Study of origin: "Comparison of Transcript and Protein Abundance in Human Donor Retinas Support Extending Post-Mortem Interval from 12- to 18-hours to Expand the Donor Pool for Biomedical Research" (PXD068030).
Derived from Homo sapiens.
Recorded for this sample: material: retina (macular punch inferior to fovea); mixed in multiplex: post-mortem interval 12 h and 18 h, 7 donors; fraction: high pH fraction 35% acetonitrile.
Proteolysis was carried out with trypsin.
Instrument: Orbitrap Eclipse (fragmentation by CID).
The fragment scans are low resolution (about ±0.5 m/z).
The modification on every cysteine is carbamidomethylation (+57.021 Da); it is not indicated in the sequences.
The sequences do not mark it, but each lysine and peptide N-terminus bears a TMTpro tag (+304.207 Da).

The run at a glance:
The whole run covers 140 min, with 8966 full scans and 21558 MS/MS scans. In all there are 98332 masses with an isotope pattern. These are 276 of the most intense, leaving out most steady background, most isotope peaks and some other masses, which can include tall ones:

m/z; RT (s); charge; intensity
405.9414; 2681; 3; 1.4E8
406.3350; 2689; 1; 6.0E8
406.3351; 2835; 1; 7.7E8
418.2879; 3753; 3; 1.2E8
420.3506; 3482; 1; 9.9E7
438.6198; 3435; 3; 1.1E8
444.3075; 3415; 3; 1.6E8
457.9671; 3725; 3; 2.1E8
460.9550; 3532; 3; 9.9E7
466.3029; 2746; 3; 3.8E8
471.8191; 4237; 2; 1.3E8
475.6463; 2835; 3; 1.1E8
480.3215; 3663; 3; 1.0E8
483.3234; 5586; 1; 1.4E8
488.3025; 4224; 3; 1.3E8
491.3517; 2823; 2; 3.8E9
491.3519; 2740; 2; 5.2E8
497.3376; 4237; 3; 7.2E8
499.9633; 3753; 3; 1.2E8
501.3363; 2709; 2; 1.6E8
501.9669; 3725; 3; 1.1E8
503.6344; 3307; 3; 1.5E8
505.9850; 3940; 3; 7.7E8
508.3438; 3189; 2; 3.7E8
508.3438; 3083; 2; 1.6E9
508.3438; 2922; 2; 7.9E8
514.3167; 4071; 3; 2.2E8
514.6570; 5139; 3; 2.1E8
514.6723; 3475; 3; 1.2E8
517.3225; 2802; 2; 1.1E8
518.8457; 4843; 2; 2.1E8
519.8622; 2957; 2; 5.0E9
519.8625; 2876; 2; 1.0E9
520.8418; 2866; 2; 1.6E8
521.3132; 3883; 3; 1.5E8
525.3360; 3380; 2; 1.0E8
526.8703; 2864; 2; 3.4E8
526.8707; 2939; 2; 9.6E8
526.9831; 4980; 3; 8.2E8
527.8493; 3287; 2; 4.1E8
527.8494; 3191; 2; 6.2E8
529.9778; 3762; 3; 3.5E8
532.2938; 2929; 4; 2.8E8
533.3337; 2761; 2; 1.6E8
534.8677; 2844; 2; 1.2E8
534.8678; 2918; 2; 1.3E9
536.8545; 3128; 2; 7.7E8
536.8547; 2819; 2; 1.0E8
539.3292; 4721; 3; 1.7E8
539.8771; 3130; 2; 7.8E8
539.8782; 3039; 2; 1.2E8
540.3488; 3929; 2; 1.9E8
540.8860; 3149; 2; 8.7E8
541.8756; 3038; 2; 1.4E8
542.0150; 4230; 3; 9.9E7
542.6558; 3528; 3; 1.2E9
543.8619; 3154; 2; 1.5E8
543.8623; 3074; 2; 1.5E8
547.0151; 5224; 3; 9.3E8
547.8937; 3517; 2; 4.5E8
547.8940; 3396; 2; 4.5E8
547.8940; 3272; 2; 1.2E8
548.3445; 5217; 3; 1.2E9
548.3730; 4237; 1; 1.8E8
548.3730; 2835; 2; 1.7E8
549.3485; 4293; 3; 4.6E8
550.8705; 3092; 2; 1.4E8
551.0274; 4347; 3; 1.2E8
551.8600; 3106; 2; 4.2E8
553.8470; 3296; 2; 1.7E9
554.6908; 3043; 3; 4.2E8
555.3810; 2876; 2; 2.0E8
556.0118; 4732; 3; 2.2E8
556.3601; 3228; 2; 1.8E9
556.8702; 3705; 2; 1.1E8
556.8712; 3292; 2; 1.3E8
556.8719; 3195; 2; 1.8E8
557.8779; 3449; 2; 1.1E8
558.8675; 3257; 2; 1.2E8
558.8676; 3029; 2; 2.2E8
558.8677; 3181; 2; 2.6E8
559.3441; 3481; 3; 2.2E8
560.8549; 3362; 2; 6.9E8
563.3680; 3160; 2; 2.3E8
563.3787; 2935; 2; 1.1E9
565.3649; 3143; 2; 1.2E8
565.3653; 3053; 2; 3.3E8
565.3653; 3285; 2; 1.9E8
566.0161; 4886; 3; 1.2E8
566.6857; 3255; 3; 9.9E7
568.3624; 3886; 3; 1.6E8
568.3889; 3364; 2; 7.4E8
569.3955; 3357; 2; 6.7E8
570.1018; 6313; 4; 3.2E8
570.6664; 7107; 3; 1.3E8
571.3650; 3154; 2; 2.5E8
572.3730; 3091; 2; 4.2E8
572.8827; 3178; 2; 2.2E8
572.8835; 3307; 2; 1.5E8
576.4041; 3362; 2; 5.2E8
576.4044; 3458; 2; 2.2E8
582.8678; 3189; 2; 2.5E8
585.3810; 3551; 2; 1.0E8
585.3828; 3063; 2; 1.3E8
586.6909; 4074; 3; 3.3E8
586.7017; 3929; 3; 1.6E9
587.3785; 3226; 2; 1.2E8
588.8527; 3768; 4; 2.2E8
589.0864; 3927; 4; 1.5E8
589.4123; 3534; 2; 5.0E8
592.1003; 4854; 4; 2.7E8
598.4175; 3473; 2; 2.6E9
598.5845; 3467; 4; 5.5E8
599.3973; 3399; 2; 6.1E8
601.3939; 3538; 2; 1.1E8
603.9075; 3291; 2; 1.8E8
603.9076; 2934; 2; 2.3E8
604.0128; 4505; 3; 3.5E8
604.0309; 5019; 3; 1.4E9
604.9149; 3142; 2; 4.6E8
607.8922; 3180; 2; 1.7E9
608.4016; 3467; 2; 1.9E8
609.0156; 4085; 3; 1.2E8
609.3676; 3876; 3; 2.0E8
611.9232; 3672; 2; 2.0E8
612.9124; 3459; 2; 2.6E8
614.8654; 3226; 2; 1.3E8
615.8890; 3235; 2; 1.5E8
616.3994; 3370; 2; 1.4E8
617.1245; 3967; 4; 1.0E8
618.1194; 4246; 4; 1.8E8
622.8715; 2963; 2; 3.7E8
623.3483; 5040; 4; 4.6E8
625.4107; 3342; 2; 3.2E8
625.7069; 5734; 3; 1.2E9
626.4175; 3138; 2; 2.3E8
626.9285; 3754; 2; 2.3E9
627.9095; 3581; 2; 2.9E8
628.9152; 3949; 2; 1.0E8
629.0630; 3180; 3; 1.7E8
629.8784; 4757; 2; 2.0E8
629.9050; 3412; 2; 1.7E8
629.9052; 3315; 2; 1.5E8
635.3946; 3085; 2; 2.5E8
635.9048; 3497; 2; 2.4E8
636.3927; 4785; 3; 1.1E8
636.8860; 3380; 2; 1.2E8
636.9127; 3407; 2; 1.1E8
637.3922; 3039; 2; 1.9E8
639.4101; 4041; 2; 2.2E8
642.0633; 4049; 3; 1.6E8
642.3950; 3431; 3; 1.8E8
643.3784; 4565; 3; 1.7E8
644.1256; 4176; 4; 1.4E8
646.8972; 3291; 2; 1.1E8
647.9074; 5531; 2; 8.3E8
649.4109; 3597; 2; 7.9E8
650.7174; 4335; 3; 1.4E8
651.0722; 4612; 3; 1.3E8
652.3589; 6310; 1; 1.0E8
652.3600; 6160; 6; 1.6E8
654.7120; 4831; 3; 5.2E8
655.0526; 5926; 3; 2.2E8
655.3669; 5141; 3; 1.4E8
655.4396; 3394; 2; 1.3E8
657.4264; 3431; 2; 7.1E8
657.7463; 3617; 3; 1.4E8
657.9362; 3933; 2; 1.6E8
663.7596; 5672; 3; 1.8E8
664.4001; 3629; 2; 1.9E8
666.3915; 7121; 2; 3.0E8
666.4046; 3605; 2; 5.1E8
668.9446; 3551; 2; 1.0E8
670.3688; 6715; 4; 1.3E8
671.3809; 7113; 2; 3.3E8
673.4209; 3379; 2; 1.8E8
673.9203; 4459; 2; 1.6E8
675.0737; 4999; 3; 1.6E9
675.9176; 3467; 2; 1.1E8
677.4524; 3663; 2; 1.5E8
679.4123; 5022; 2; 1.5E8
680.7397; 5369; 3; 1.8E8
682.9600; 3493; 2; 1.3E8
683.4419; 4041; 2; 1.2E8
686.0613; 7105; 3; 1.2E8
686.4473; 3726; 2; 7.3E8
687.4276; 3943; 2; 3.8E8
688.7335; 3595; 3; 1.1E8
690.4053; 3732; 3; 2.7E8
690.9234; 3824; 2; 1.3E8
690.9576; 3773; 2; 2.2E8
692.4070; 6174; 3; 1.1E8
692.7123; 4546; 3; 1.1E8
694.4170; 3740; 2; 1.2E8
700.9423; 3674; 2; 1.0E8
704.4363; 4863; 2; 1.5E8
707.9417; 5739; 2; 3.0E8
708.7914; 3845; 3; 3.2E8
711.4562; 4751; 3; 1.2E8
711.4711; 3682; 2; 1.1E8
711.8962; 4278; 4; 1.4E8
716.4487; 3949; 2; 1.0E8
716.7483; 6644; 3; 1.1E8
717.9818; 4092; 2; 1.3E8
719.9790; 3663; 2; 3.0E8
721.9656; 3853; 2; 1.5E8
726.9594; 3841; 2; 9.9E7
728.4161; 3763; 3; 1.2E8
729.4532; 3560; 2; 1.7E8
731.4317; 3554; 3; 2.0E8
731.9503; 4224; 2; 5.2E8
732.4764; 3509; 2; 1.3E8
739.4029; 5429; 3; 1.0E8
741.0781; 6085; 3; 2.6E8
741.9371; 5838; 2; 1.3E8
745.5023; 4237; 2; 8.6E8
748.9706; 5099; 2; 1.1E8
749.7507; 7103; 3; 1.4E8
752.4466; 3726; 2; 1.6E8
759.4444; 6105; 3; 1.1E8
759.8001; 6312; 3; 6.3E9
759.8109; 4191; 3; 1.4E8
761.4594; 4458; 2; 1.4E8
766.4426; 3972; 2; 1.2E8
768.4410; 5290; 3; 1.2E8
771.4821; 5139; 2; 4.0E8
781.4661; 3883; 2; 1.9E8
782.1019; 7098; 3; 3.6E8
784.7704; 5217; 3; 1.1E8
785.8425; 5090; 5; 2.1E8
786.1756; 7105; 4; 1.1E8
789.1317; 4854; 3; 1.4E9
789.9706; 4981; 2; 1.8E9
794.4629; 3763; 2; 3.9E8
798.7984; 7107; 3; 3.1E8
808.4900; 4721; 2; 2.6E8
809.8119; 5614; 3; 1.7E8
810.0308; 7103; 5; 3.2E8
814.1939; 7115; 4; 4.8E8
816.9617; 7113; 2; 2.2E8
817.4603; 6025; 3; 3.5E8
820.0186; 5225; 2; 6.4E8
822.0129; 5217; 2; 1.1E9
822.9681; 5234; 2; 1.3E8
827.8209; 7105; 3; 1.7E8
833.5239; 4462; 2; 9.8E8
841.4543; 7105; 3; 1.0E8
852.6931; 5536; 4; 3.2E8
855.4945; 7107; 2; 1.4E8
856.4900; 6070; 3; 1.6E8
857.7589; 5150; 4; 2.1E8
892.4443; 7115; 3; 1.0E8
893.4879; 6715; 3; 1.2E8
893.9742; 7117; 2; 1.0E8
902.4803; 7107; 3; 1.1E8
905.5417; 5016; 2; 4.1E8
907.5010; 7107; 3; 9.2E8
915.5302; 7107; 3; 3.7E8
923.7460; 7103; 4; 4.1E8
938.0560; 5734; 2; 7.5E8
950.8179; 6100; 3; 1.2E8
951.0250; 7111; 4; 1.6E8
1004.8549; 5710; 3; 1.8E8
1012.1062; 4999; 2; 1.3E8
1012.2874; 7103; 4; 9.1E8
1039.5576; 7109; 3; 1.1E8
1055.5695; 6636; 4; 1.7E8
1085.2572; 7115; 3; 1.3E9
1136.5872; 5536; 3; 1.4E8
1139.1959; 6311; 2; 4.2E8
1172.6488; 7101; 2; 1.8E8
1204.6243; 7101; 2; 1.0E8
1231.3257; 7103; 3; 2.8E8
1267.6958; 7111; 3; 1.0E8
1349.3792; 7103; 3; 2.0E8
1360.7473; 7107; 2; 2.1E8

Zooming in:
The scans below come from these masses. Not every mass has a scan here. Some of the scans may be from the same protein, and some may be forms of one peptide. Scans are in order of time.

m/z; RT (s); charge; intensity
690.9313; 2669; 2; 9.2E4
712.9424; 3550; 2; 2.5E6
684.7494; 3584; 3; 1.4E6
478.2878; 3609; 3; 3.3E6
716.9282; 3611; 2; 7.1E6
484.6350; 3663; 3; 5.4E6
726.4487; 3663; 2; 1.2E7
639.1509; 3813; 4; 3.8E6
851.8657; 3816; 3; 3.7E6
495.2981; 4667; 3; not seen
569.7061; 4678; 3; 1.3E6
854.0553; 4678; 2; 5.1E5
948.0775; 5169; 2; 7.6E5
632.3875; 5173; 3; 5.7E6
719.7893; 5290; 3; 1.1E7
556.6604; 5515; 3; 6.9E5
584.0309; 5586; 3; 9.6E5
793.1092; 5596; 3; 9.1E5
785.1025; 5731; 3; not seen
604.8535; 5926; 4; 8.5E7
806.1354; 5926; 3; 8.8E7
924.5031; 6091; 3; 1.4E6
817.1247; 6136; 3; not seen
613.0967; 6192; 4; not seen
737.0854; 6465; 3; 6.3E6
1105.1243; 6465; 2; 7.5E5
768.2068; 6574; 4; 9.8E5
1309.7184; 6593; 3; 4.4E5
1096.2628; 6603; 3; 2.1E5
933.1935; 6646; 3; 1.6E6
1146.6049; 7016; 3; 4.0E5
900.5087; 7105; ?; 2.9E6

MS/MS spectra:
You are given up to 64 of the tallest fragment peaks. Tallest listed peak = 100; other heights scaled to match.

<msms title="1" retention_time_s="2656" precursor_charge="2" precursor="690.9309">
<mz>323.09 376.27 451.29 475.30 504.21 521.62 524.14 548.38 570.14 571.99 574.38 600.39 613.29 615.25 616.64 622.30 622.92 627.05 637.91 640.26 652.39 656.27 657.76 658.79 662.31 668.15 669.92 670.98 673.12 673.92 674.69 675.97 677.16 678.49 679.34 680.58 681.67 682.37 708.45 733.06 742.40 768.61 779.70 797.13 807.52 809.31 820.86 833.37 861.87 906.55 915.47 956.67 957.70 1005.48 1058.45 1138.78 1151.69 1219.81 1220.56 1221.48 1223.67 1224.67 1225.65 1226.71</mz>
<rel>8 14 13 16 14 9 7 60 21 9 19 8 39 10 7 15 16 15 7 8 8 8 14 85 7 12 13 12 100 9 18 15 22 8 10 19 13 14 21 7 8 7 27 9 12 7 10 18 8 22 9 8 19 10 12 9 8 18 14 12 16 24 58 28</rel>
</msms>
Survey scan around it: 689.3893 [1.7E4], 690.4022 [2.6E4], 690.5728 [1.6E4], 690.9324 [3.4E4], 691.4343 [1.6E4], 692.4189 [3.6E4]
Matched peaks: b1 at 376.27; y1 at 451.29; b2 at 475.30; y2 at 548.38; b3 at 574.38; y3 at 708.45; y4 at 807.52; b5 at 833.37; y5 at 906.55; y6 at 1005.48
Best hit: AVVVCPK
Confidence: 0.99
Source protein: Heterogeneous nuclear ribonucleoprotein U (HNRNPU, Q00839)

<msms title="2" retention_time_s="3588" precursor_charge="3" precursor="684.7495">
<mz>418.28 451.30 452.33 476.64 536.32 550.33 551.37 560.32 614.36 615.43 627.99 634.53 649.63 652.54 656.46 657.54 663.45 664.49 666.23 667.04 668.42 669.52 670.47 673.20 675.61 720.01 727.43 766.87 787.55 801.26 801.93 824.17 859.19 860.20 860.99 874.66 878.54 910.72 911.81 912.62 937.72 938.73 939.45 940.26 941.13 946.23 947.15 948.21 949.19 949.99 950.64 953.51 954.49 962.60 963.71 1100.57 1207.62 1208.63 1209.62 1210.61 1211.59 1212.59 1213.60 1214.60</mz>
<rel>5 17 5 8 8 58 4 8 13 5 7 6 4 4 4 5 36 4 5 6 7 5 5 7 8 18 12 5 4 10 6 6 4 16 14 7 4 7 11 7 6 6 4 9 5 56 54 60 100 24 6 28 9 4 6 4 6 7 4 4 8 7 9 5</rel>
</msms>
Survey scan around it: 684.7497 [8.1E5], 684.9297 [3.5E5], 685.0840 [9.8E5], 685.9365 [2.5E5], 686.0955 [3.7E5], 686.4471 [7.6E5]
Matched peaks: y1 at 451.30; y1 iso1 at 452.33; b4(2+) at 550.33; y2 at 614.36; y2 iso1 at 615.43; b6(2+) at 663.45; b7(2+) at 720.01; y3 at 727.43; b8(2+) at 801.26; y8(2+) at 824.17; y5 at 953.51; y5 iso1 at 954.49; y6 at 1100.57
Best hit: TNKFPELYK
Confidence: 0.99
Source protein: ABC-type organic anion transporter ABCA8 (ABCA8, O94911)

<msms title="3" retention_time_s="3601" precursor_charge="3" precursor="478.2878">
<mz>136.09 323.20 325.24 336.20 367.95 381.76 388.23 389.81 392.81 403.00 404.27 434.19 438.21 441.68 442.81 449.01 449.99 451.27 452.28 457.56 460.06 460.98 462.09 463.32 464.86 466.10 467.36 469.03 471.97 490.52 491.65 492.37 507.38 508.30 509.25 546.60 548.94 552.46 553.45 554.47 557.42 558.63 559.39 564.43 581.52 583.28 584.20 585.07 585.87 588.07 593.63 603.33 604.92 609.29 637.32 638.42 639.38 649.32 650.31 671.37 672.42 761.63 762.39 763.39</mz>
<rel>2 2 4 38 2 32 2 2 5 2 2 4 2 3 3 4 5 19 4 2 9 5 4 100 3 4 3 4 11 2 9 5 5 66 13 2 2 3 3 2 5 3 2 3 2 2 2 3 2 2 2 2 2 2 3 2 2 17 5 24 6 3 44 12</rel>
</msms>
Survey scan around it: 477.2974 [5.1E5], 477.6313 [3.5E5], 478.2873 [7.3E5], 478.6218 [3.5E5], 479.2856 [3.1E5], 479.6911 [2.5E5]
Matched peaks: imm. Y at 136.09; y3(2+) at 336.20; b4(2+) at 381.76; y4(2+) at 392.81; y1 at 451.27; y1 iso1 at 452.28; b5(2+) at 463.32; b6(2+) at 491.65; y2 at 508.30; y2 iso1 at 509.25; b3 at 649.32; b3 iso1 at 650.31; y3 at 671.37; y3 iso1 at 672.42; b4 at 762.39; b4 iso1 at 763.39
Best hit: LCALYGK
Confidence: 0.95
Source protein: Oxysterol-binding protein-related protein 1 (OSBPL1A, Q9BXW6)

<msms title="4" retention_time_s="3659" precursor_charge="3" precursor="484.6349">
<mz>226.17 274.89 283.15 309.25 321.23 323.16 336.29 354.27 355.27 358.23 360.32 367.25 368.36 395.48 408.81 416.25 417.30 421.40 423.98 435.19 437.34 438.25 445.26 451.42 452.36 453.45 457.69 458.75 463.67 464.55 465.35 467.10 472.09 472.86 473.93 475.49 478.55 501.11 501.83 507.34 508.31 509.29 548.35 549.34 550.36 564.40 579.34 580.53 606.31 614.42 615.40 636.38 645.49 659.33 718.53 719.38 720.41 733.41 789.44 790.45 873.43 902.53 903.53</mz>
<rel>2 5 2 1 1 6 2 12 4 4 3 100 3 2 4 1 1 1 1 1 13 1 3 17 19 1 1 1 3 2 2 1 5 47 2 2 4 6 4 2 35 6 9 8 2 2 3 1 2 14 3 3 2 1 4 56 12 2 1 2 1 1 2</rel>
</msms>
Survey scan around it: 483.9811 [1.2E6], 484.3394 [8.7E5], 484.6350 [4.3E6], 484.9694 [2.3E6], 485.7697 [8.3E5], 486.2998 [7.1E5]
Matched peaks: y1(2+) at 226.17; b4(2+) at 360.32; y5(2+) at 367.25; b5(2+) at 408.81; b6(2+) at 437.34; y1 at 451.42; y7(2+) at 452.36; b7(2+) at 472.86; y2 at 508.31; y2 iso1 at 509.29; y3 at 579.34; y3 iso1 at 580.53; b3 at 606.31; y4 at 636.38; b4 at 719.38; b4 iso1 at 720.41; y5 at 733.41; y7 at 903.53
Best hit: MIGLPGAGK
Confidence: 0.99
Source protein: Heterogeneous nuclear ribonucleoprotein U (HNRNPU, Q00839)

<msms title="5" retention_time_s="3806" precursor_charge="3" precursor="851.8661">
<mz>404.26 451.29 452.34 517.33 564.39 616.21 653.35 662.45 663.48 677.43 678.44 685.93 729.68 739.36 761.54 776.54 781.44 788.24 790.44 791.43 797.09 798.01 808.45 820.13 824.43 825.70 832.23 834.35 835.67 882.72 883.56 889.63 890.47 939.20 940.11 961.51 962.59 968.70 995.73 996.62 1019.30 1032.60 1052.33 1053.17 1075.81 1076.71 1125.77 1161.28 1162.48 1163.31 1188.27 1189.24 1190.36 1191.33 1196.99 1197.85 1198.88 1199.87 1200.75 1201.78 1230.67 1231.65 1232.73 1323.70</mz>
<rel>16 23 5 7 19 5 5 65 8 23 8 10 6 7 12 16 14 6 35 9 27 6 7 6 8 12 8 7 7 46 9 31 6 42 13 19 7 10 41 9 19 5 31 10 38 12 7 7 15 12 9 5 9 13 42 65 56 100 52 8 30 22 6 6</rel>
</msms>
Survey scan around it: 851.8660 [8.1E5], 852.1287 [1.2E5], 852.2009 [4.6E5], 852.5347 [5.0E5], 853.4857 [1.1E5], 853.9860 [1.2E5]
Matched peaks: b1 at 404.26; y1 at 451.29; y1 iso1 at 452.34; b2 at 517.33; y2 at 564.39; b7(2+) at 662.45; y3 at 677.43; y3 iso1 at 678.44; b9(2+) at 761.54; y4 at 776.54; b5 at 790.44; b5 iso1 at 791.43; b10(2+) at 797.09; b11(2+) at 825.70; y10(2+) at 832.23; y11(2+) at 882.72; b12(2+) at 889.63; b13(2+) at 939.20; y6 at 961.51; y6 iso1 at 962.59; y13(2+) at 968.70; b14(2+) at 995.73; y14(2+) at 1019.30; y7 at 1032.60; b15(2+) at 1052.33; y15(2+) at 1075.81; y9 at 1230.67; y9 iso1 at 1231.65; b7 at 1323.70
Best hit: VITGDTKPTAGQVLLK
Confidence: 0.99
Source protein: ABC-type organic anion transporter ABCA8 (ABCA8, O94911)

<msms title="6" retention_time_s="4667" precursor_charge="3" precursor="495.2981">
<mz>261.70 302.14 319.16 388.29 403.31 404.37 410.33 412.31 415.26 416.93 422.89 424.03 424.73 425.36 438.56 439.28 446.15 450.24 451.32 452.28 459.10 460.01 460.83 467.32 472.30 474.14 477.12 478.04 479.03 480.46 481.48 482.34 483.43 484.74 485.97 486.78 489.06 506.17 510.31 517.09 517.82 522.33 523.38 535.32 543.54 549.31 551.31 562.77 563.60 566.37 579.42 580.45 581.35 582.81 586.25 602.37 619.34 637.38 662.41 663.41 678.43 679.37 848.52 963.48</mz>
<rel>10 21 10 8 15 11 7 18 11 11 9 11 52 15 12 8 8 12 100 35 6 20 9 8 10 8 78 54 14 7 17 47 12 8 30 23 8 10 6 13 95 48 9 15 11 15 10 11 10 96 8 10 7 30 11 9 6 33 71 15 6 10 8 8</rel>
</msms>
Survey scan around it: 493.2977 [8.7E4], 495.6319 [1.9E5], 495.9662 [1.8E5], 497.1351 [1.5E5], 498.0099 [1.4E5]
Matched peaks: b5(2+) at 424.73; y1 at 451.32; y7(2+) or b7(2+) at 517.09; b2 at 549.31; y2 at 579.42; y3-17 at 619.34; b3 at 662.41; b3 iso1 at 663.41; b5 at 848.52
Best hit: FPIEGGQK
Confidence: 0.99
Source protein: SH3 and PX domain-containing protein 2A (SH3PXD2A, Q5TCZ1)

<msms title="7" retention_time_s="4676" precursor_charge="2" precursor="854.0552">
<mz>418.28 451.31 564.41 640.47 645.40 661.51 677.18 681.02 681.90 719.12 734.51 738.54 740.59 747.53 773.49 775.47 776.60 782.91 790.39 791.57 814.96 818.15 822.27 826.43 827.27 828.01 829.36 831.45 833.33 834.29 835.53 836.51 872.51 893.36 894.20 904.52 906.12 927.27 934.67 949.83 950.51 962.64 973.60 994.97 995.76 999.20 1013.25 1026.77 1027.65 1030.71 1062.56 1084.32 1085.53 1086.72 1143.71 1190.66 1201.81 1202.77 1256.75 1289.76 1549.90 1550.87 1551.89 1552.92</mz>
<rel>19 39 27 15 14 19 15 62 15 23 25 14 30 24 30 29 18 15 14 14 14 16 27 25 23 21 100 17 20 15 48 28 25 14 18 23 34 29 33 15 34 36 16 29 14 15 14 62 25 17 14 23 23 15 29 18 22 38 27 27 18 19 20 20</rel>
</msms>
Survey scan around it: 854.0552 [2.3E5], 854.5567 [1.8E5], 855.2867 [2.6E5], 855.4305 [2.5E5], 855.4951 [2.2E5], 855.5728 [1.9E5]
Matched peaks: b1 at 418.28; y1 at 451.31; y2 at 564.41; b3 at 645.40; y4 at 734.51; b4 at 773.49; y5 at 835.53; y5 iso1 at 836.51; b5 at 872.51; y6 at 934.67; b6 at 973.60; b7 at 1030.71; y7 at 1062.56; b8 at 1143.71; y8 at 1190.66; b9 at 1256.75; y9 at 1289.76
Best hit: IVQQVTGILK
Confidence: 0.99
Source protein: Proton-coupled zinc antiporter SLC30A5 (SLC30A5, Q8TAD4)

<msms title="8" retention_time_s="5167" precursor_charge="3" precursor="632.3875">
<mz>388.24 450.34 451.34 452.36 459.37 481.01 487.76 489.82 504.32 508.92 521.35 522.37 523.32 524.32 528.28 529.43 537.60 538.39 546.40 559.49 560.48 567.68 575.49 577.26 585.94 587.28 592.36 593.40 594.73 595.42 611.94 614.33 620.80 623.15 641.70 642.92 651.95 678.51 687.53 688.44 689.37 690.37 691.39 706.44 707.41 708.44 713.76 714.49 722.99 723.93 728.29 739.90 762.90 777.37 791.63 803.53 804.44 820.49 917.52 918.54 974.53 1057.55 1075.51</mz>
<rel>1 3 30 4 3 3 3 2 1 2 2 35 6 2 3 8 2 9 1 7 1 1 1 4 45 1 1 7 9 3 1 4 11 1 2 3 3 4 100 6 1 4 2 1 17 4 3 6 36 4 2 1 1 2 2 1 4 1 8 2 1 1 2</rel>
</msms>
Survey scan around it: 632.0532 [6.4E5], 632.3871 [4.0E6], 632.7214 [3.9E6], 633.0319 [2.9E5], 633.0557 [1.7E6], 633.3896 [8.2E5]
Matched peaks: b6-18(2+) at 450.34; y1 at 451.34; b6(2+) at 459.37; b7(2+) at 487.76; y2 at 522.37; y2 iso1 at 523.32; b8-18(2+) at 529.43; b8(2+) at 538.39; b9-18(2+) at 585.94; y3 at 593.40; b9(2+) at 594.73; b10-18(2+) at 642.92; b10(2+) at 651.95; b11-18(2+) at 678.51; b11(2+) at 687.53; y4-17 at 690.37; y4 at 707.41; y4 iso1 at 708.44; b12(2+) at 722.99; b5 at 804.44; b6 at 917.52; b6 iso1 at 918.54
Best hit: SLGELIGTLNAAK
Confidence: 0.99
Source protein: Triosephosphate isomerase (TPI1, P60174)

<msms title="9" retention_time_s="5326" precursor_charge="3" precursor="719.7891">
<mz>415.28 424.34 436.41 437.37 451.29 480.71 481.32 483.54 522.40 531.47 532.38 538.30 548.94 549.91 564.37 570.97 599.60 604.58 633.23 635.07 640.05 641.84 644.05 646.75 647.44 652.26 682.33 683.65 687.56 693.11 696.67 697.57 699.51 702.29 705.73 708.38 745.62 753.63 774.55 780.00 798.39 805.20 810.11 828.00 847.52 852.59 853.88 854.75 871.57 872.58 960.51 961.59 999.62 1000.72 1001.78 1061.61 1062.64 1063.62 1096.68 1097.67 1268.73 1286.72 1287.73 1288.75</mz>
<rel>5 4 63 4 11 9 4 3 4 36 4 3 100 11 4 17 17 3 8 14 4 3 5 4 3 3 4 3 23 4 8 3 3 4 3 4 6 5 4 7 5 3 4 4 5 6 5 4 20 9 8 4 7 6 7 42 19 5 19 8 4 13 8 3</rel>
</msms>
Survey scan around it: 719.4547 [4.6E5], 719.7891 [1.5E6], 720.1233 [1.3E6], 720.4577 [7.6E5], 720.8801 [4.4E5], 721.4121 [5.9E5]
Matched peaks: y5(2+) at 436.41; y1 at 451.29; b6(2+) at 480.71; b7(2+) at 531.47; y7(2+) at 548.94; y2 at 564.37; b8-18(2+) at 570.97; y8(2+) at 599.60; b9-18(2+) at 635.07; y4 at 774.55; b5 at 847.52; y5 at 871.57; y5 iso1 at 872.58; b6 at 960.51; b6 iso1 at 961.59; y6 at 999.62; b7 at 1061.61; b7 iso1 at 1062.64; y7 at 1096.68; y7 iso1 at 1097.67; b9-18 at 1268.73; b9 at 1286.72; b9 iso1 at 1287.73
Best hit: TLQSLLTPQPPLLK
Confidence: 0.99
Source protein: Nuclear pore complex protein Nup205 (NUP205, Q92621)

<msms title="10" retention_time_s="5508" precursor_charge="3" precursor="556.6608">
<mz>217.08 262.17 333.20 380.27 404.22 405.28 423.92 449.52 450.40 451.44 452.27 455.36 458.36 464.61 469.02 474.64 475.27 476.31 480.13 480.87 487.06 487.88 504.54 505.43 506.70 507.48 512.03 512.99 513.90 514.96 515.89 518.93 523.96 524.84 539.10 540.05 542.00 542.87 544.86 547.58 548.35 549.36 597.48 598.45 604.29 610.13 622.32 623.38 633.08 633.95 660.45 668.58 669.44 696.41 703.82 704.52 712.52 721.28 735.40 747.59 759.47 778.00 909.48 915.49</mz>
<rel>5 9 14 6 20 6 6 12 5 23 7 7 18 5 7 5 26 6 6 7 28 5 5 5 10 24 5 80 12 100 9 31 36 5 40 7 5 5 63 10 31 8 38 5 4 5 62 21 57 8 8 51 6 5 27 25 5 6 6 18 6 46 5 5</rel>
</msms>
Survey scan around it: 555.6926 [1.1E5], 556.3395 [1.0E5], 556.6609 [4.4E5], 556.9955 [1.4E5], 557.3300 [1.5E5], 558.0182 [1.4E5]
Matched peaks: y2 at 262.17; y3 at 333.20; y4 at 404.22; y4 iso1 at 405.28; y9(2+) at 455.36; b6-18(2+) or y5-17 at 458.36; y5 at 475.27; y5 iso1 at 476.31; b7-18(2+) at 514.96; b7(2+) at 523.96; b2 at 547.58; b8(2+) at 597.48; y6 at 622.32; y6 iso1 at 623.38; b9(2+) at 633.08; b3 at 660.45; b10(2+) at 668.58; b11(2+) at 703.82; y7 at 735.40; b12(2+) at 747.59; b4 at 759.47; y9 at 909.48
Best hit: ELLVSSIFAAASR
Confidence: 0.99
Source protein: Rho GTPase-activating protein 21 (ARHGAP21, Q5T5U3)

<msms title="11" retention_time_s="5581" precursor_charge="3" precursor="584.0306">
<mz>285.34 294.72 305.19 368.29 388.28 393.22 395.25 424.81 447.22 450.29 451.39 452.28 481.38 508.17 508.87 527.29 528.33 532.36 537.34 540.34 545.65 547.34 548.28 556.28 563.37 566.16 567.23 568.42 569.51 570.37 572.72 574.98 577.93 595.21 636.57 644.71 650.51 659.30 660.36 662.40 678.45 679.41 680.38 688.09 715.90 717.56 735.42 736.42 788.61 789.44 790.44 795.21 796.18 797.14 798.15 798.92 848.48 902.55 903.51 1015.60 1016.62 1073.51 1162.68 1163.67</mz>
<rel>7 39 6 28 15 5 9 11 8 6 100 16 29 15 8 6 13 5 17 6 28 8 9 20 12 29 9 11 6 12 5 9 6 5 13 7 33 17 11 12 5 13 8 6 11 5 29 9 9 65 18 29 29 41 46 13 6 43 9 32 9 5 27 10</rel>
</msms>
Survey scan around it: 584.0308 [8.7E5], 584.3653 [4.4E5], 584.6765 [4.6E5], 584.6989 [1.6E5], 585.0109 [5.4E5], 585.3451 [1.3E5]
Matched peaks: y2(2+) at 294.72; y3(2+) at 368.29; b4(2+) at 395.25; y4(2+) at 424.81; y1 at 451.39; y1 iso1 at 452.28; y5(2+) at 481.38; b6(2+) at 508.17; b2 at 547.34; y2-18 at 570.37; b8(2+) at 650.51; y8(2+) at 659.30; y3 at 735.42; y3 iso1 at 736.42; b4 at 789.44; b4 iso1 at 790.44; y4 at 848.48; b5 at 902.55; b5 iso1 at 903.51; b6 at 1015.60; b6 iso1 at 1016.62; b7 at 1162.68; b7 iso1 at 1163.67
Best hit: EIIELLFHK
Confidence: 0.99
Source protein: Guanine nucleotide exchange factor VAV2 (VAV2, P52735)

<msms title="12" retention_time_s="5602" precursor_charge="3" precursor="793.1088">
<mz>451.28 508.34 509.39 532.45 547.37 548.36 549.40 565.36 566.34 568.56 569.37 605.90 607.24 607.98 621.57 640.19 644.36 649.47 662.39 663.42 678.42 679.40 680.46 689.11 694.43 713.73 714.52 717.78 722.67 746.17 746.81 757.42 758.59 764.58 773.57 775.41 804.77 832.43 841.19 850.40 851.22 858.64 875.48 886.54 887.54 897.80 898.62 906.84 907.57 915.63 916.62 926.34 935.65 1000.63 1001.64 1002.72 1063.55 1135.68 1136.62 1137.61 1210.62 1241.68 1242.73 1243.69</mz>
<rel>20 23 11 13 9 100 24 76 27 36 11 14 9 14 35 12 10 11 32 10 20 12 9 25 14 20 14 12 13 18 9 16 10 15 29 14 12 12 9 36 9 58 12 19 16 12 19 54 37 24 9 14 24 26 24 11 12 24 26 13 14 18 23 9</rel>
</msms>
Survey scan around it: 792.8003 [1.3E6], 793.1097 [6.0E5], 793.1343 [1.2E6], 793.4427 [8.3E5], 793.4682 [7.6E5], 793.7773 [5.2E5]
Matched peaks: y1 at 451.28; y2 at 548.36; y2 iso1 at 549.40; b8(2+) at 605.90; y3-18 at 644.36; y3 at 662.39; y3 iso1 at 663.42; b11(2+) at 773.57; y4 at 775.41; y5 at 832.43; b13(2+) at 858.64; b5 at 875.48; b7 at 1063.55; b8 at 1210.62
Best hit: ITDQIGMFSFTGLNPK
Confidence: 0.99
Source protein: Aspartate aminotransferase, cytoplasmic (GOT1, P17174)

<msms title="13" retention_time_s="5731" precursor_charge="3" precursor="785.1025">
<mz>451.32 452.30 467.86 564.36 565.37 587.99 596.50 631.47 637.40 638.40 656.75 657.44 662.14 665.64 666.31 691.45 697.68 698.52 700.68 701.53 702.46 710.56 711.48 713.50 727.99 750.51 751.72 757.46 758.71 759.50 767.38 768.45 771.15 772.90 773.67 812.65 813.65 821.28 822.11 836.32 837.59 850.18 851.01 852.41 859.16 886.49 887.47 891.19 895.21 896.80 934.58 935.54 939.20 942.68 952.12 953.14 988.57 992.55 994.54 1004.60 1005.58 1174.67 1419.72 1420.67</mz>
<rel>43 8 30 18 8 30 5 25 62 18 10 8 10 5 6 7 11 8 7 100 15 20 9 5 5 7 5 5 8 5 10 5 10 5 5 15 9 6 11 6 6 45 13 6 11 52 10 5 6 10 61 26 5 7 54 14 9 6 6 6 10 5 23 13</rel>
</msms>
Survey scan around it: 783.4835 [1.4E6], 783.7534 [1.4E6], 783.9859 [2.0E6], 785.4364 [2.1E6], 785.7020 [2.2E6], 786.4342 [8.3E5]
Matched peaks: y1 at 451.32; y1 iso1 at 452.30; y5(2+) at 467.86; b7(2+) at 587.99; b8(2+) at 631.47; y2 at 637.40; y2 iso1 at 638.40; b3 at 691.45; b10-18(2+) at 701.53; b10(2+) at 710.56; y3 at 750.51; y4 at 837.59; b13-18(2+) at 850.18; b13(2+) at 859.16; y5 at 934.58; y5 iso1 at 935.54; b14(2+) at 952.12; b6 at 988.57; y6 at 1005.58; b7 at 1174.67; b10 at 1419.72; b10 iso1 at 1420.67
Best hit: LCLPEAWSSAPSLWK
Confidence: 0.99
Source protein: Kelch repeat and BTB domain-containing protein 4 (KBTBD4, Q9NVX7)

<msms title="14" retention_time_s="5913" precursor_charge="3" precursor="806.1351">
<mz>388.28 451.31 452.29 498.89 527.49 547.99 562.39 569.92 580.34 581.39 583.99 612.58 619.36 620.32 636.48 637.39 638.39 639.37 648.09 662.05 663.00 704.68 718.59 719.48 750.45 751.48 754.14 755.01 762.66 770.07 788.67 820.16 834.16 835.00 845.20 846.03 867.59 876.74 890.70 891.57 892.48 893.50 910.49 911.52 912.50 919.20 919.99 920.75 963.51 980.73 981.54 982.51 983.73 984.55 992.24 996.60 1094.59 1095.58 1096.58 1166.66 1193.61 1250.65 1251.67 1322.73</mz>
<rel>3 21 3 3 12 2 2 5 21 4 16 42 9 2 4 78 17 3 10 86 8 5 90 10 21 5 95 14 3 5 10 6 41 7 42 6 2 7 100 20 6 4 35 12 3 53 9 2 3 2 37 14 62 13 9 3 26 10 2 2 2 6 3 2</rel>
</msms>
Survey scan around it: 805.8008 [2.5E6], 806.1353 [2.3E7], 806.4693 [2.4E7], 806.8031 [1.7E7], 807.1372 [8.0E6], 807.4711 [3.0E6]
Matched peaks: y1 at 451.31; y1 iso1 at 452.29; b7(2+) at 498.89; b8(2+) at 527.49; y7(2+) at 547.99; y2-18 at 562.39; y2 at 580.34; y2 iso1 at 581.39; b9(2+) at 583.99; b10(2+) at 612.58; y3-18 at 619.36; y3 at 637.39; y3 iso1 at 638.39; y16(3+) at 648.09; b11(2+) at 662.05; b12(2+) at 718.59; y4 at 750.45; y4 iso1 at 751.48; b13(2+) at 754.14; b14(2+) at 834.16; b15(2+) at 890.70; y5 at 910.49; y5 iso1 at 911.52; b16(2+) at 919.20; y6-18 at 963.51; y6 at 981.54; y6 iso1 at 982.51; b17(2+) at 983.73; b7 at 996.60; y7 at 1094.59; y7 iso1 at 1095.58; b9 at 1166.66; y8 at 1193.61; y9 at 1250.65; y9 iso1 at 1251.67; b11 at 1322.73
Best hit: VAHALAEGLGVIACIGEK
Confidence: 0.99
Source protein: Triosephosphate isomerase (TPI1, P60174)

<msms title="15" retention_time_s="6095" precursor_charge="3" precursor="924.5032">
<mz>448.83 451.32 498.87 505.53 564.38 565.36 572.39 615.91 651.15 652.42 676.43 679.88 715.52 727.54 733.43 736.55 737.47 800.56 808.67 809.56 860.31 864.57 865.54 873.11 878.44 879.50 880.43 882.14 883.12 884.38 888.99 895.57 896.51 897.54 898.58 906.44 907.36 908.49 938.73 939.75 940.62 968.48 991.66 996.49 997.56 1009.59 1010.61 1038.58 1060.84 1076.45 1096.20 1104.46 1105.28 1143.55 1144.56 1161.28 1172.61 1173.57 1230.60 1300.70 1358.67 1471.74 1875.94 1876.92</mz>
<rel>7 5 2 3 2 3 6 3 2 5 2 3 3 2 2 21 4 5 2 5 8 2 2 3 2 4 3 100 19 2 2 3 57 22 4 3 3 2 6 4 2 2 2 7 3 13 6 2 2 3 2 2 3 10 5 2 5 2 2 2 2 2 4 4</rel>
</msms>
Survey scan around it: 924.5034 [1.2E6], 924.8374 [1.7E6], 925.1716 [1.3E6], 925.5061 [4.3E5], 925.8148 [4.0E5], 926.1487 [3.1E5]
Matched peaks: y5(2+) at 448.83; y1 at 451.32; y2 at 565.36; y3 at 652.42; b9(2+) at 679.88; b10-18(2+) at 727.54; b10(2+) at 736.55; b11(2+) at 800.56; b12-18(2+) at 873.11; y5-18 at 878.44; b12(2+) at 882.14; y5 at 896.51; y5 iso1 at 897.54; b6 at 996.49; b6 iso1 at 997.56; y6 at 1009.59; y6 iso1 at 1010.61; b7 at 1143.55; b7 iso1 at 1144.56; y7 at 1172.61; y7 iso1 at 1173.57; b8 at 1230.60; y8 at 1300.70; b9 at 1358.67; b10 at 1471.74; b13 at 1875.94; b13 iso1 at 1876.92
Best hit: TSQDFLFSQLQYLPFSNK
Confidence: 0.99
Source protein: Nuclear pore complex protein Nup205 (NUP205, Q92621)

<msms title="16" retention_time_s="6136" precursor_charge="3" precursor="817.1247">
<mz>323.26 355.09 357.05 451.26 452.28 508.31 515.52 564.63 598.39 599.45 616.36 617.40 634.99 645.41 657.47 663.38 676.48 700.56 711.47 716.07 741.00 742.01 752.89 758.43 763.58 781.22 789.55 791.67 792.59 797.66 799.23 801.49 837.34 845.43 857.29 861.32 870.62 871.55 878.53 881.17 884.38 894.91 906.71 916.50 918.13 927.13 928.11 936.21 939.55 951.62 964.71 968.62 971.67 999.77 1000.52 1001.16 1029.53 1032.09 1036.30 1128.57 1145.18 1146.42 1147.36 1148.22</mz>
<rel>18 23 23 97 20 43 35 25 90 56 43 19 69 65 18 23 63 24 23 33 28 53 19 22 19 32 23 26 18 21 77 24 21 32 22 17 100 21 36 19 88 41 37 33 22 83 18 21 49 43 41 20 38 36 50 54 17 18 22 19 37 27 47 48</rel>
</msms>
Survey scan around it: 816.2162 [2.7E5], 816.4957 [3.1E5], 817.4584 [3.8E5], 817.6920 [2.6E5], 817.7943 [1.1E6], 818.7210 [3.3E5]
Matched peaks: y3(2+) at 323.26; y1 at 451.26; y2 at 508.31; b9-18(2+) at 634.99; y3 at 645.41; b10(2+) at 700.56; y4 at 758.43; b5 at 916.50; y14(2+) at 918.13; b14(2+) at 971.67; y15(2+) at 999.77; b15(2+) at 1000.52; b6 at 1029.53; b7 at 1128.57
Best hit: FYTAEIVSALEYLHGK
Confidence: 0.99
Source protein: 3-phosphoinositide-dependent protein kinase 1 (PDPK1, O15530) (or a close relative)

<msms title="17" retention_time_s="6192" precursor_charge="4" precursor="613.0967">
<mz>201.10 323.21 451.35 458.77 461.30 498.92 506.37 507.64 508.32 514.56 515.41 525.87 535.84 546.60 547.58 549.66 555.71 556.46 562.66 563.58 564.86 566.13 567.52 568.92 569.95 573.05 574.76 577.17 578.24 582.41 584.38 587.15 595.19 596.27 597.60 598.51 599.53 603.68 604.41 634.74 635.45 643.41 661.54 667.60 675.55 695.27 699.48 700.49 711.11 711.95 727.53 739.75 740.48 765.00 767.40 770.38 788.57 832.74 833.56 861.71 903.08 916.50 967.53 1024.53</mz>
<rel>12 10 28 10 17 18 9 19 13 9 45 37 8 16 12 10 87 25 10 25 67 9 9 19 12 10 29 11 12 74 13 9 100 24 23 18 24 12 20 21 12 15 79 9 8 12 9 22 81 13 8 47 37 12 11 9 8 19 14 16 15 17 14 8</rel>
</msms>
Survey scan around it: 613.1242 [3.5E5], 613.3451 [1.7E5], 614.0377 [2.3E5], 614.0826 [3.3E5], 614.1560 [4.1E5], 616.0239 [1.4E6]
The same neutral mass as scan 16, at another charge. The peaks in common include that scan's b5, b10(2+), y1 and y2.
Matched peaks: y1 at 451.35; y2 at 508.32; b6(2+) at 515.41; y6(2+) at 525.87; y7(2+) at 582.41; b8-18(2+) at 599.53; y9(2+) at 661.54; b10(2+) at 700.49; y10(2+) at 711.11; y4-18 at 740.48; b11(2+) at 765.00; y11(2+) at 767.40; b13(2+) at 903.08; b5 at 916.50
Best hit: FYTAEIVSALEYLHGK
Confidence: 0.99
Source protein: 3-phosphoinositide-dependent protein kinase 1 (PDPK1, O15530) (or a close relative)

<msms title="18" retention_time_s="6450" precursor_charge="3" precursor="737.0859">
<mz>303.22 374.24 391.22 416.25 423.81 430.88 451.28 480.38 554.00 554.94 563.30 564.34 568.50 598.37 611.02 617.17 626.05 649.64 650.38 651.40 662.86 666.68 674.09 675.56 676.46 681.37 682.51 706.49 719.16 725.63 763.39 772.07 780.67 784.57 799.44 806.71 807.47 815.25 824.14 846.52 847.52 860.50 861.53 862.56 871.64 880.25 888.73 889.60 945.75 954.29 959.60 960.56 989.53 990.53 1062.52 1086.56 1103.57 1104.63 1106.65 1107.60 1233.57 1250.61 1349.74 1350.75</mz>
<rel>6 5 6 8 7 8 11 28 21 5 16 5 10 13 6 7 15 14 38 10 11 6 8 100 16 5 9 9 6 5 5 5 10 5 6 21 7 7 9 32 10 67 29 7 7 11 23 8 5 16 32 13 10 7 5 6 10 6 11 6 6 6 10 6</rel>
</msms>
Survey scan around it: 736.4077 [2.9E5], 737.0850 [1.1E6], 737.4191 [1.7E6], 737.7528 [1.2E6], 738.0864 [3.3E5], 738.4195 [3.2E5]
Matched peaks: y2 at 303.22; y3 at 416.25; y7(2+) at 430.88; b6(2+) at 480.38; b7(2+) at 554.00; y4 at 563.30; y4 iso1 at 564.34; b8(2+) at 611.02; y10(2+) at 626.05; y5 or b3 at 650.38; b9(2+) at 675.56; y11(2+) at 682.51; y6 at 763.39; y13(2+) or b11(2+) at 780.67; b12(2+) at 824.14; b5 at 846.52; b5 iso1 at 847.52; y7 at 860.50; y7 iso1 at 861.53; b13-18(2+) at 888.73; b14(2+) at 954.29; b6 at 959.60; b6 iso1 at 960.56; y8 at 989.53; y8 iso1 at 990.53; y9-17 at 1086.56; y9 at 1103.57; y9 iso1 at 1104.63; b7 at 1106.65; b7 iso1 at 1107.60; y10-17 at 1233.57; y10 at 1250.61; b9 at 1349.74; b9 iso1 at 1350.75
Best hit: ITMPVIFNEPLSFLQR
Confidence: 0.99
Source protein: Oxysterol-binding protein-related protein 1 (OSBPL1A, Q9BXW6)

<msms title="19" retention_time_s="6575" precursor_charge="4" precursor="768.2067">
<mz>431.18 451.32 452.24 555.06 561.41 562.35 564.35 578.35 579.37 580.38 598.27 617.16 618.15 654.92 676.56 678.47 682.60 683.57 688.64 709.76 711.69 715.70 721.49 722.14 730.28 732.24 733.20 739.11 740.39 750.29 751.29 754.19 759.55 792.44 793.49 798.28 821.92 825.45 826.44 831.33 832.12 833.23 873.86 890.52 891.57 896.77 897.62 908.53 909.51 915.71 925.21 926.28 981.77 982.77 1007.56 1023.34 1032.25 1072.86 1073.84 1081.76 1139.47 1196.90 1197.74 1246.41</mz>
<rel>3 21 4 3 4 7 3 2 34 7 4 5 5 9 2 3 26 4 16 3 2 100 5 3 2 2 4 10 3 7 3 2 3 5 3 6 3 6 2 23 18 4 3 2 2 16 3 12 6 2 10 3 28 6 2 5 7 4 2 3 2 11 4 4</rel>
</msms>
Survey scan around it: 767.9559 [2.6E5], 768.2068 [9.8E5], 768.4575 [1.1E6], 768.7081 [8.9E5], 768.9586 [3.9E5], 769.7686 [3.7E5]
Matched peaks: y1 at 451.32; y1 iso1 at 452.24; y2 at 579.37; y2 iso1 at 580.38; y3 at 678.47; b7(2+) at 682.60; b8(2+) at 739.11; b10(2+) at 896.77; y5 at 908.53; y5 iso1 at 909.51; b11(2+) at 925.21; b12(2+) at 981.77; y6 at 1007.56; b16(2+) at 1196.90; b17(2+) at 1246.41
Best hit: KGLTLIELWEGLTVDDVQK
Confidence: 0.99
Source protein: Succinyl-CoA:3-ketoacid coenzyme A transferase 1, mitochondrial (OXCT1, P55809)

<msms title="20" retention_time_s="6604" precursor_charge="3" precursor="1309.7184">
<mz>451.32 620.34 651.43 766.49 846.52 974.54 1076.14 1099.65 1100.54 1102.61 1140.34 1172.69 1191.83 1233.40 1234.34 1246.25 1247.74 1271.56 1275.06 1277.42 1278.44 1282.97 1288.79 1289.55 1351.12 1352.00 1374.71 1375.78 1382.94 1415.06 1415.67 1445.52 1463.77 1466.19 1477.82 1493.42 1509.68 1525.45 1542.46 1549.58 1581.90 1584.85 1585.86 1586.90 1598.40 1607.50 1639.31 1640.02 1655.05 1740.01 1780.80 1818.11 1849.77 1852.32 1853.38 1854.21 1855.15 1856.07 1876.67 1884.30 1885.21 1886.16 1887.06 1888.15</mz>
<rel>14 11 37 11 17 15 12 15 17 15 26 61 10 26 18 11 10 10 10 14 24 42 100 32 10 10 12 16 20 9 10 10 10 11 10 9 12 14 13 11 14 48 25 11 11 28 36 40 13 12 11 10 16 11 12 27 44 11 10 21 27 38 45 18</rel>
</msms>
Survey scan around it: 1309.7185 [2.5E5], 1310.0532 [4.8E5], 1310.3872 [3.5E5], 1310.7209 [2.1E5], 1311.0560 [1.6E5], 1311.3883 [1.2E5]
Matched peaks: y1 at 451.32; b2 at 620.34; y3 at 651.43; y4 at 766.49; b4 at 846.52; b5 at 974.54; y16(2+) at 1076.14; y7 at 1099.65; b6 at 1102.61; y19(2+) at 1233.40; b19(2+) at 1277.42; y20(2+) at 1282.97; b20(2+) at 1351.12; y9 at 1374.71; b21(2+) at 1415.06; y11 at 1584.85; y11 iso1 at 1585.86; b25(2+) at 1639.31
Best hit: WELLQQM(ox)NVGTRPINLEPIFQGYIDSLK
Confidence: 0.99
Source protein: Keratin, type II cytoskeletal 2 epidermal (KRT2, P35908) (or a close relative), a common contaminant

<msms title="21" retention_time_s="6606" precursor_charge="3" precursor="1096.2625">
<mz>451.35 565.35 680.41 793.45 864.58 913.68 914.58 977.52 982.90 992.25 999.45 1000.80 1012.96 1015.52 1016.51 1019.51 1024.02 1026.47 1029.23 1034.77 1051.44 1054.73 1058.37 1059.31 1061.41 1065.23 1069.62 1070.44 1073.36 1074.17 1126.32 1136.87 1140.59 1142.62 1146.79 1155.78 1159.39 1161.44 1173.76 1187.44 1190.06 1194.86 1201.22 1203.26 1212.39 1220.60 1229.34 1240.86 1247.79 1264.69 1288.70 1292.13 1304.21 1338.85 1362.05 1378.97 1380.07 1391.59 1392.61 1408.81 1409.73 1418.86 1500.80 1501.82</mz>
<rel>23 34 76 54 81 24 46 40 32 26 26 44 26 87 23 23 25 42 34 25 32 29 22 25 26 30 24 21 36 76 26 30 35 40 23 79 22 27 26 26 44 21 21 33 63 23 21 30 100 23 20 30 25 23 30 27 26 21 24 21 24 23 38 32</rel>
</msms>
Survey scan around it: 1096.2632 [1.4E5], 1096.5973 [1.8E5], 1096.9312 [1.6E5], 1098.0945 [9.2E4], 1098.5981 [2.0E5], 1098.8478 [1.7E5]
Matched peaks: y1 at 451.35; y2 at 565.35; y3 at 680.41; y4 at 793.45; y5 at 864.58; b5 at 914.58; y6 at 977.52; b14(2+) at 1000.80; b6 at 1015.52; b6 iso1 at 1016.51; y14(2+) at 1024.02; b15-18(2+) at 1065.23; b15(2+) at 1074.17; y16(2+) at 1136.87; y7 at 1140.59; b16-18(2+) at 1146.79; b16(2+) at 1155.78; y17(2+) at 1187.44; b17-18(2+) at 1203.26; b17(2+) at 1212.39; b8 at 1240.86; b18(2+) at 1247.79; b19(2+) at 1304.21; b20(2+) at 1362.05; b21-18(2+) at 1409.73; b21(2+) at 1418.86; b10 at 1500.80; b10 iso1 at 1501.82
Best hit: TIFTFTPQFIDQQQFYLALDNK
Confidence: 0.99
Source protein: Phosphorylase b kinase regulatory subunit alpha, skeletal muscle isoform (PHKA1, P46020)

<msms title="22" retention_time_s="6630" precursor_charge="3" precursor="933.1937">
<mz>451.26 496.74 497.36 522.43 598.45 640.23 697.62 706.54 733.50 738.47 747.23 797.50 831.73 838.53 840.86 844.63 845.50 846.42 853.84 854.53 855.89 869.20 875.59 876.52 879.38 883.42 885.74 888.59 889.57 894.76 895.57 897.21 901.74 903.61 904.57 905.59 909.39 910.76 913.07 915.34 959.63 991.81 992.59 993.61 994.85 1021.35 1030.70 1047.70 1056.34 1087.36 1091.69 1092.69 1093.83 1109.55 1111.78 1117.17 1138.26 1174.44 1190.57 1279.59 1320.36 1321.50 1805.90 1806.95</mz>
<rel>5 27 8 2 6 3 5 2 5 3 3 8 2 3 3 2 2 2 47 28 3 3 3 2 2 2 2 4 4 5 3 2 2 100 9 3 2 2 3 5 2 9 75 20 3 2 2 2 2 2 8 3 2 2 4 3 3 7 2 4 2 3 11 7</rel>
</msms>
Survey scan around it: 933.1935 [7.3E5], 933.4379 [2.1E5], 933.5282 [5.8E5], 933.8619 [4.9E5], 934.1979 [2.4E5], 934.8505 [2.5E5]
Matched peaks: y1 at 451.26; y6(2+) at 496.74; y2 at 598.45; b11(2+) at 733.50; b12(2+) at 797.50; b13(2+) at 853.84; b6 at 879.38; b14(2+) at 903.61; y13(2+) at 909.39; b16-18(2+) at 991.81; y6 at 992.59; y6 iso1 at 993.61; y7 at 1091.69; y7 iso1 at 1092.69; b8 at 1109.55; b10 at 1279.59; b14 at 1805.90; b14 iso1 at 1806.95
Best hit: TTDSGLTEGIWQLVPPSLFK
Confidence: 0.90
Source protein: BRCA1-A complex subunit RAP80 (UIMC1, Q96RL1)

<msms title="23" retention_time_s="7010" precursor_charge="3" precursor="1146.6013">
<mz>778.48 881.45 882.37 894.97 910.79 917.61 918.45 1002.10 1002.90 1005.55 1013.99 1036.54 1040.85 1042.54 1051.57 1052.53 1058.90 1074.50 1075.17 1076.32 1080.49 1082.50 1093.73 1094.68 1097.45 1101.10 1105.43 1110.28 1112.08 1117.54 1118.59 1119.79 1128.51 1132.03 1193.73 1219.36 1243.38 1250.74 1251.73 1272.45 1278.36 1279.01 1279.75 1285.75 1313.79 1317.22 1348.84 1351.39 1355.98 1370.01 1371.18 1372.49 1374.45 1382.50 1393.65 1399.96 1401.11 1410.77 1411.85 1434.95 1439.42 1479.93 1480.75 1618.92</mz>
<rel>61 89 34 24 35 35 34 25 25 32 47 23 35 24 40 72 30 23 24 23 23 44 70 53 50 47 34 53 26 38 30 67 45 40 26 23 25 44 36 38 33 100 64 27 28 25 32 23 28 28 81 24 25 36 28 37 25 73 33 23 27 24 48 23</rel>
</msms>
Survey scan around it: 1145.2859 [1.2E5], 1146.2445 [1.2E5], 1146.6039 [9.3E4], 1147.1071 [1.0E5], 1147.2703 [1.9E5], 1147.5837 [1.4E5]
Matched peaks: y14(2+) at 1013.99; b7 at 1052.53; y6 at 1117.54; y6 iso1 at 1118.59; b9 at 1250.74; b9 iso1 at 1251.73; b21(2+) at 1355.98; b10 at 1410.77; b10 iso1 at 1411.85
Best hit: LDFSTALVVCPLNTALNWM(ox)NEFEK selected as M+1
Confidence: 0.50
Source protein: Transcriptional regulator ATRX (ATRX, P46100), if the peptide is right

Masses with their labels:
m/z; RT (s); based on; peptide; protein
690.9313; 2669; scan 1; AVVVCPK; HNRNPU
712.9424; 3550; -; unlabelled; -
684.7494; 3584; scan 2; TNKFPELYK; ABCA8
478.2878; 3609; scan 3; LCALYGK; OSBPL1A
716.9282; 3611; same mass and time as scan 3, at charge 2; LCALYGK; OSBPL1A
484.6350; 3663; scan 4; MIGLPGAGK; HNRNPU
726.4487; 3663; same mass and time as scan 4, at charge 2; MIGLPGAGK; HNRNPU
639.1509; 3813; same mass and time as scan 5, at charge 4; VITGDTKPTAGQVLLK; ABCA8
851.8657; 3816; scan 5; VITGDTKPTAGQVLLK; ABCA8
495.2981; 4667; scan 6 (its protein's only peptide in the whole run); FPIEGGQK; SH3PXD2A (rests on one peptide)
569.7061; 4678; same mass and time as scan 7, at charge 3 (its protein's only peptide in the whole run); IVQQVTGILK; SLC30A5 (rests on one peptide)
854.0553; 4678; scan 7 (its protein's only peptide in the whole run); IVQQVTGILK; SLC30A5 (rests on one peptide)
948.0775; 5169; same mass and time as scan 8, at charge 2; SLGELIGTLNAAK; TPI1
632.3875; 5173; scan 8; SLGELIGTLNAAK; TPI1
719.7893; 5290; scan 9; TLQSLLTPQPPLLK; NUP205
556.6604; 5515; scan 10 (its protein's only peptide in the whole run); ELLVSSIFAAASR; ARHGAP21 (rests on one peptide)
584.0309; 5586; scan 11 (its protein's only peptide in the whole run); EIIELLFHK; VAV2 (rests on one peptide)
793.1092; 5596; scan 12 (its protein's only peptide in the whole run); ITDQIGMFSFTGLNPK; GOT1 (rests on one peptide)
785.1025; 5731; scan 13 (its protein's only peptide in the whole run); LCLPEAWSSAPSLWK; KBTBD4 (rests on one peptide)
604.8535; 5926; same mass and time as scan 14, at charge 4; VAHALAEGLGVIACIGEK; TPI1
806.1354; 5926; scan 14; VAHALAEGLGVIACIGEK; TPI1
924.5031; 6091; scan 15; TSQDFLFSQLQYLPFSNK; NUP205
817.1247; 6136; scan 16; FYTAEIVSALEYLHGK; PDPK1 (or a close relative)
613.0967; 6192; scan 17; FYTAEIVSALEYLHGK; PDPK1 (or a close relative)
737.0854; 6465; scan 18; ITMPVIFNEPLSFLQR; OSBPL1A
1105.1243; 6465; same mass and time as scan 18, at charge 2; ITMPVIFNEPLSFLQR; OSBPL1A
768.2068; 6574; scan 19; KGLTLIELWEGLTVDDVQK; OXCT1
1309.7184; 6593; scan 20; WELLQQM(ox)NVGTRPINLEPIFQGYIDSLK; KRT2 (or a close relative), a contaminant
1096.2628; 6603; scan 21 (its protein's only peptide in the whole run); TIFTFTPQFIDQQQFYLALDNK; PHKA1 (rests on one peptide)
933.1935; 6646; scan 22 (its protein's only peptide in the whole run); TTDSGLTEGIWQLVPPSLFK; UIMC1 (rests on one peptide)
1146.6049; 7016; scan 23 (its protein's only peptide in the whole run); LDFSTALVVCPLNTALNWM(ox)NEFEK selected as M+1 (uncertain); ATRX, if the peptide is right (rests on one peptide)
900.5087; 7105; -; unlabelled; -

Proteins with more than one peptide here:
- Scans 1 and 4: 2 peptides of Heterogeneous nuclear ribonucleoprotein U (HNRNPU, Q00839). These scans cover residues 502-510 and 603-609 of its 825 residues.
- Scans 2 and 5: 2 peptides of ABC-type organic anion transporter ABCA8 (ABCA8, O94911). These scans cover residues 755-763 and 1335-1350 of its 1621 residues.
- Scans 3 and 18: 2 peptides of Oxysterol-binding protein-related protein 1 (OSBPL1A, Q9BXW6). These scans cover residues 564-579 and 768-774 of its 950 residues.
- Scans 8 and 14: 2 peptides of Triosephosphate isomerase (TPI1, P60174). These scans cover residues 21-33 and 114-131 of its 249 residues.
- Scans 9 and 15: 2 peptides of Nuclear pore complex protein Nup205 (NUP205, Q92621). These scans cover residues 1086-1103 and 1535-1548 of its 2012 residues.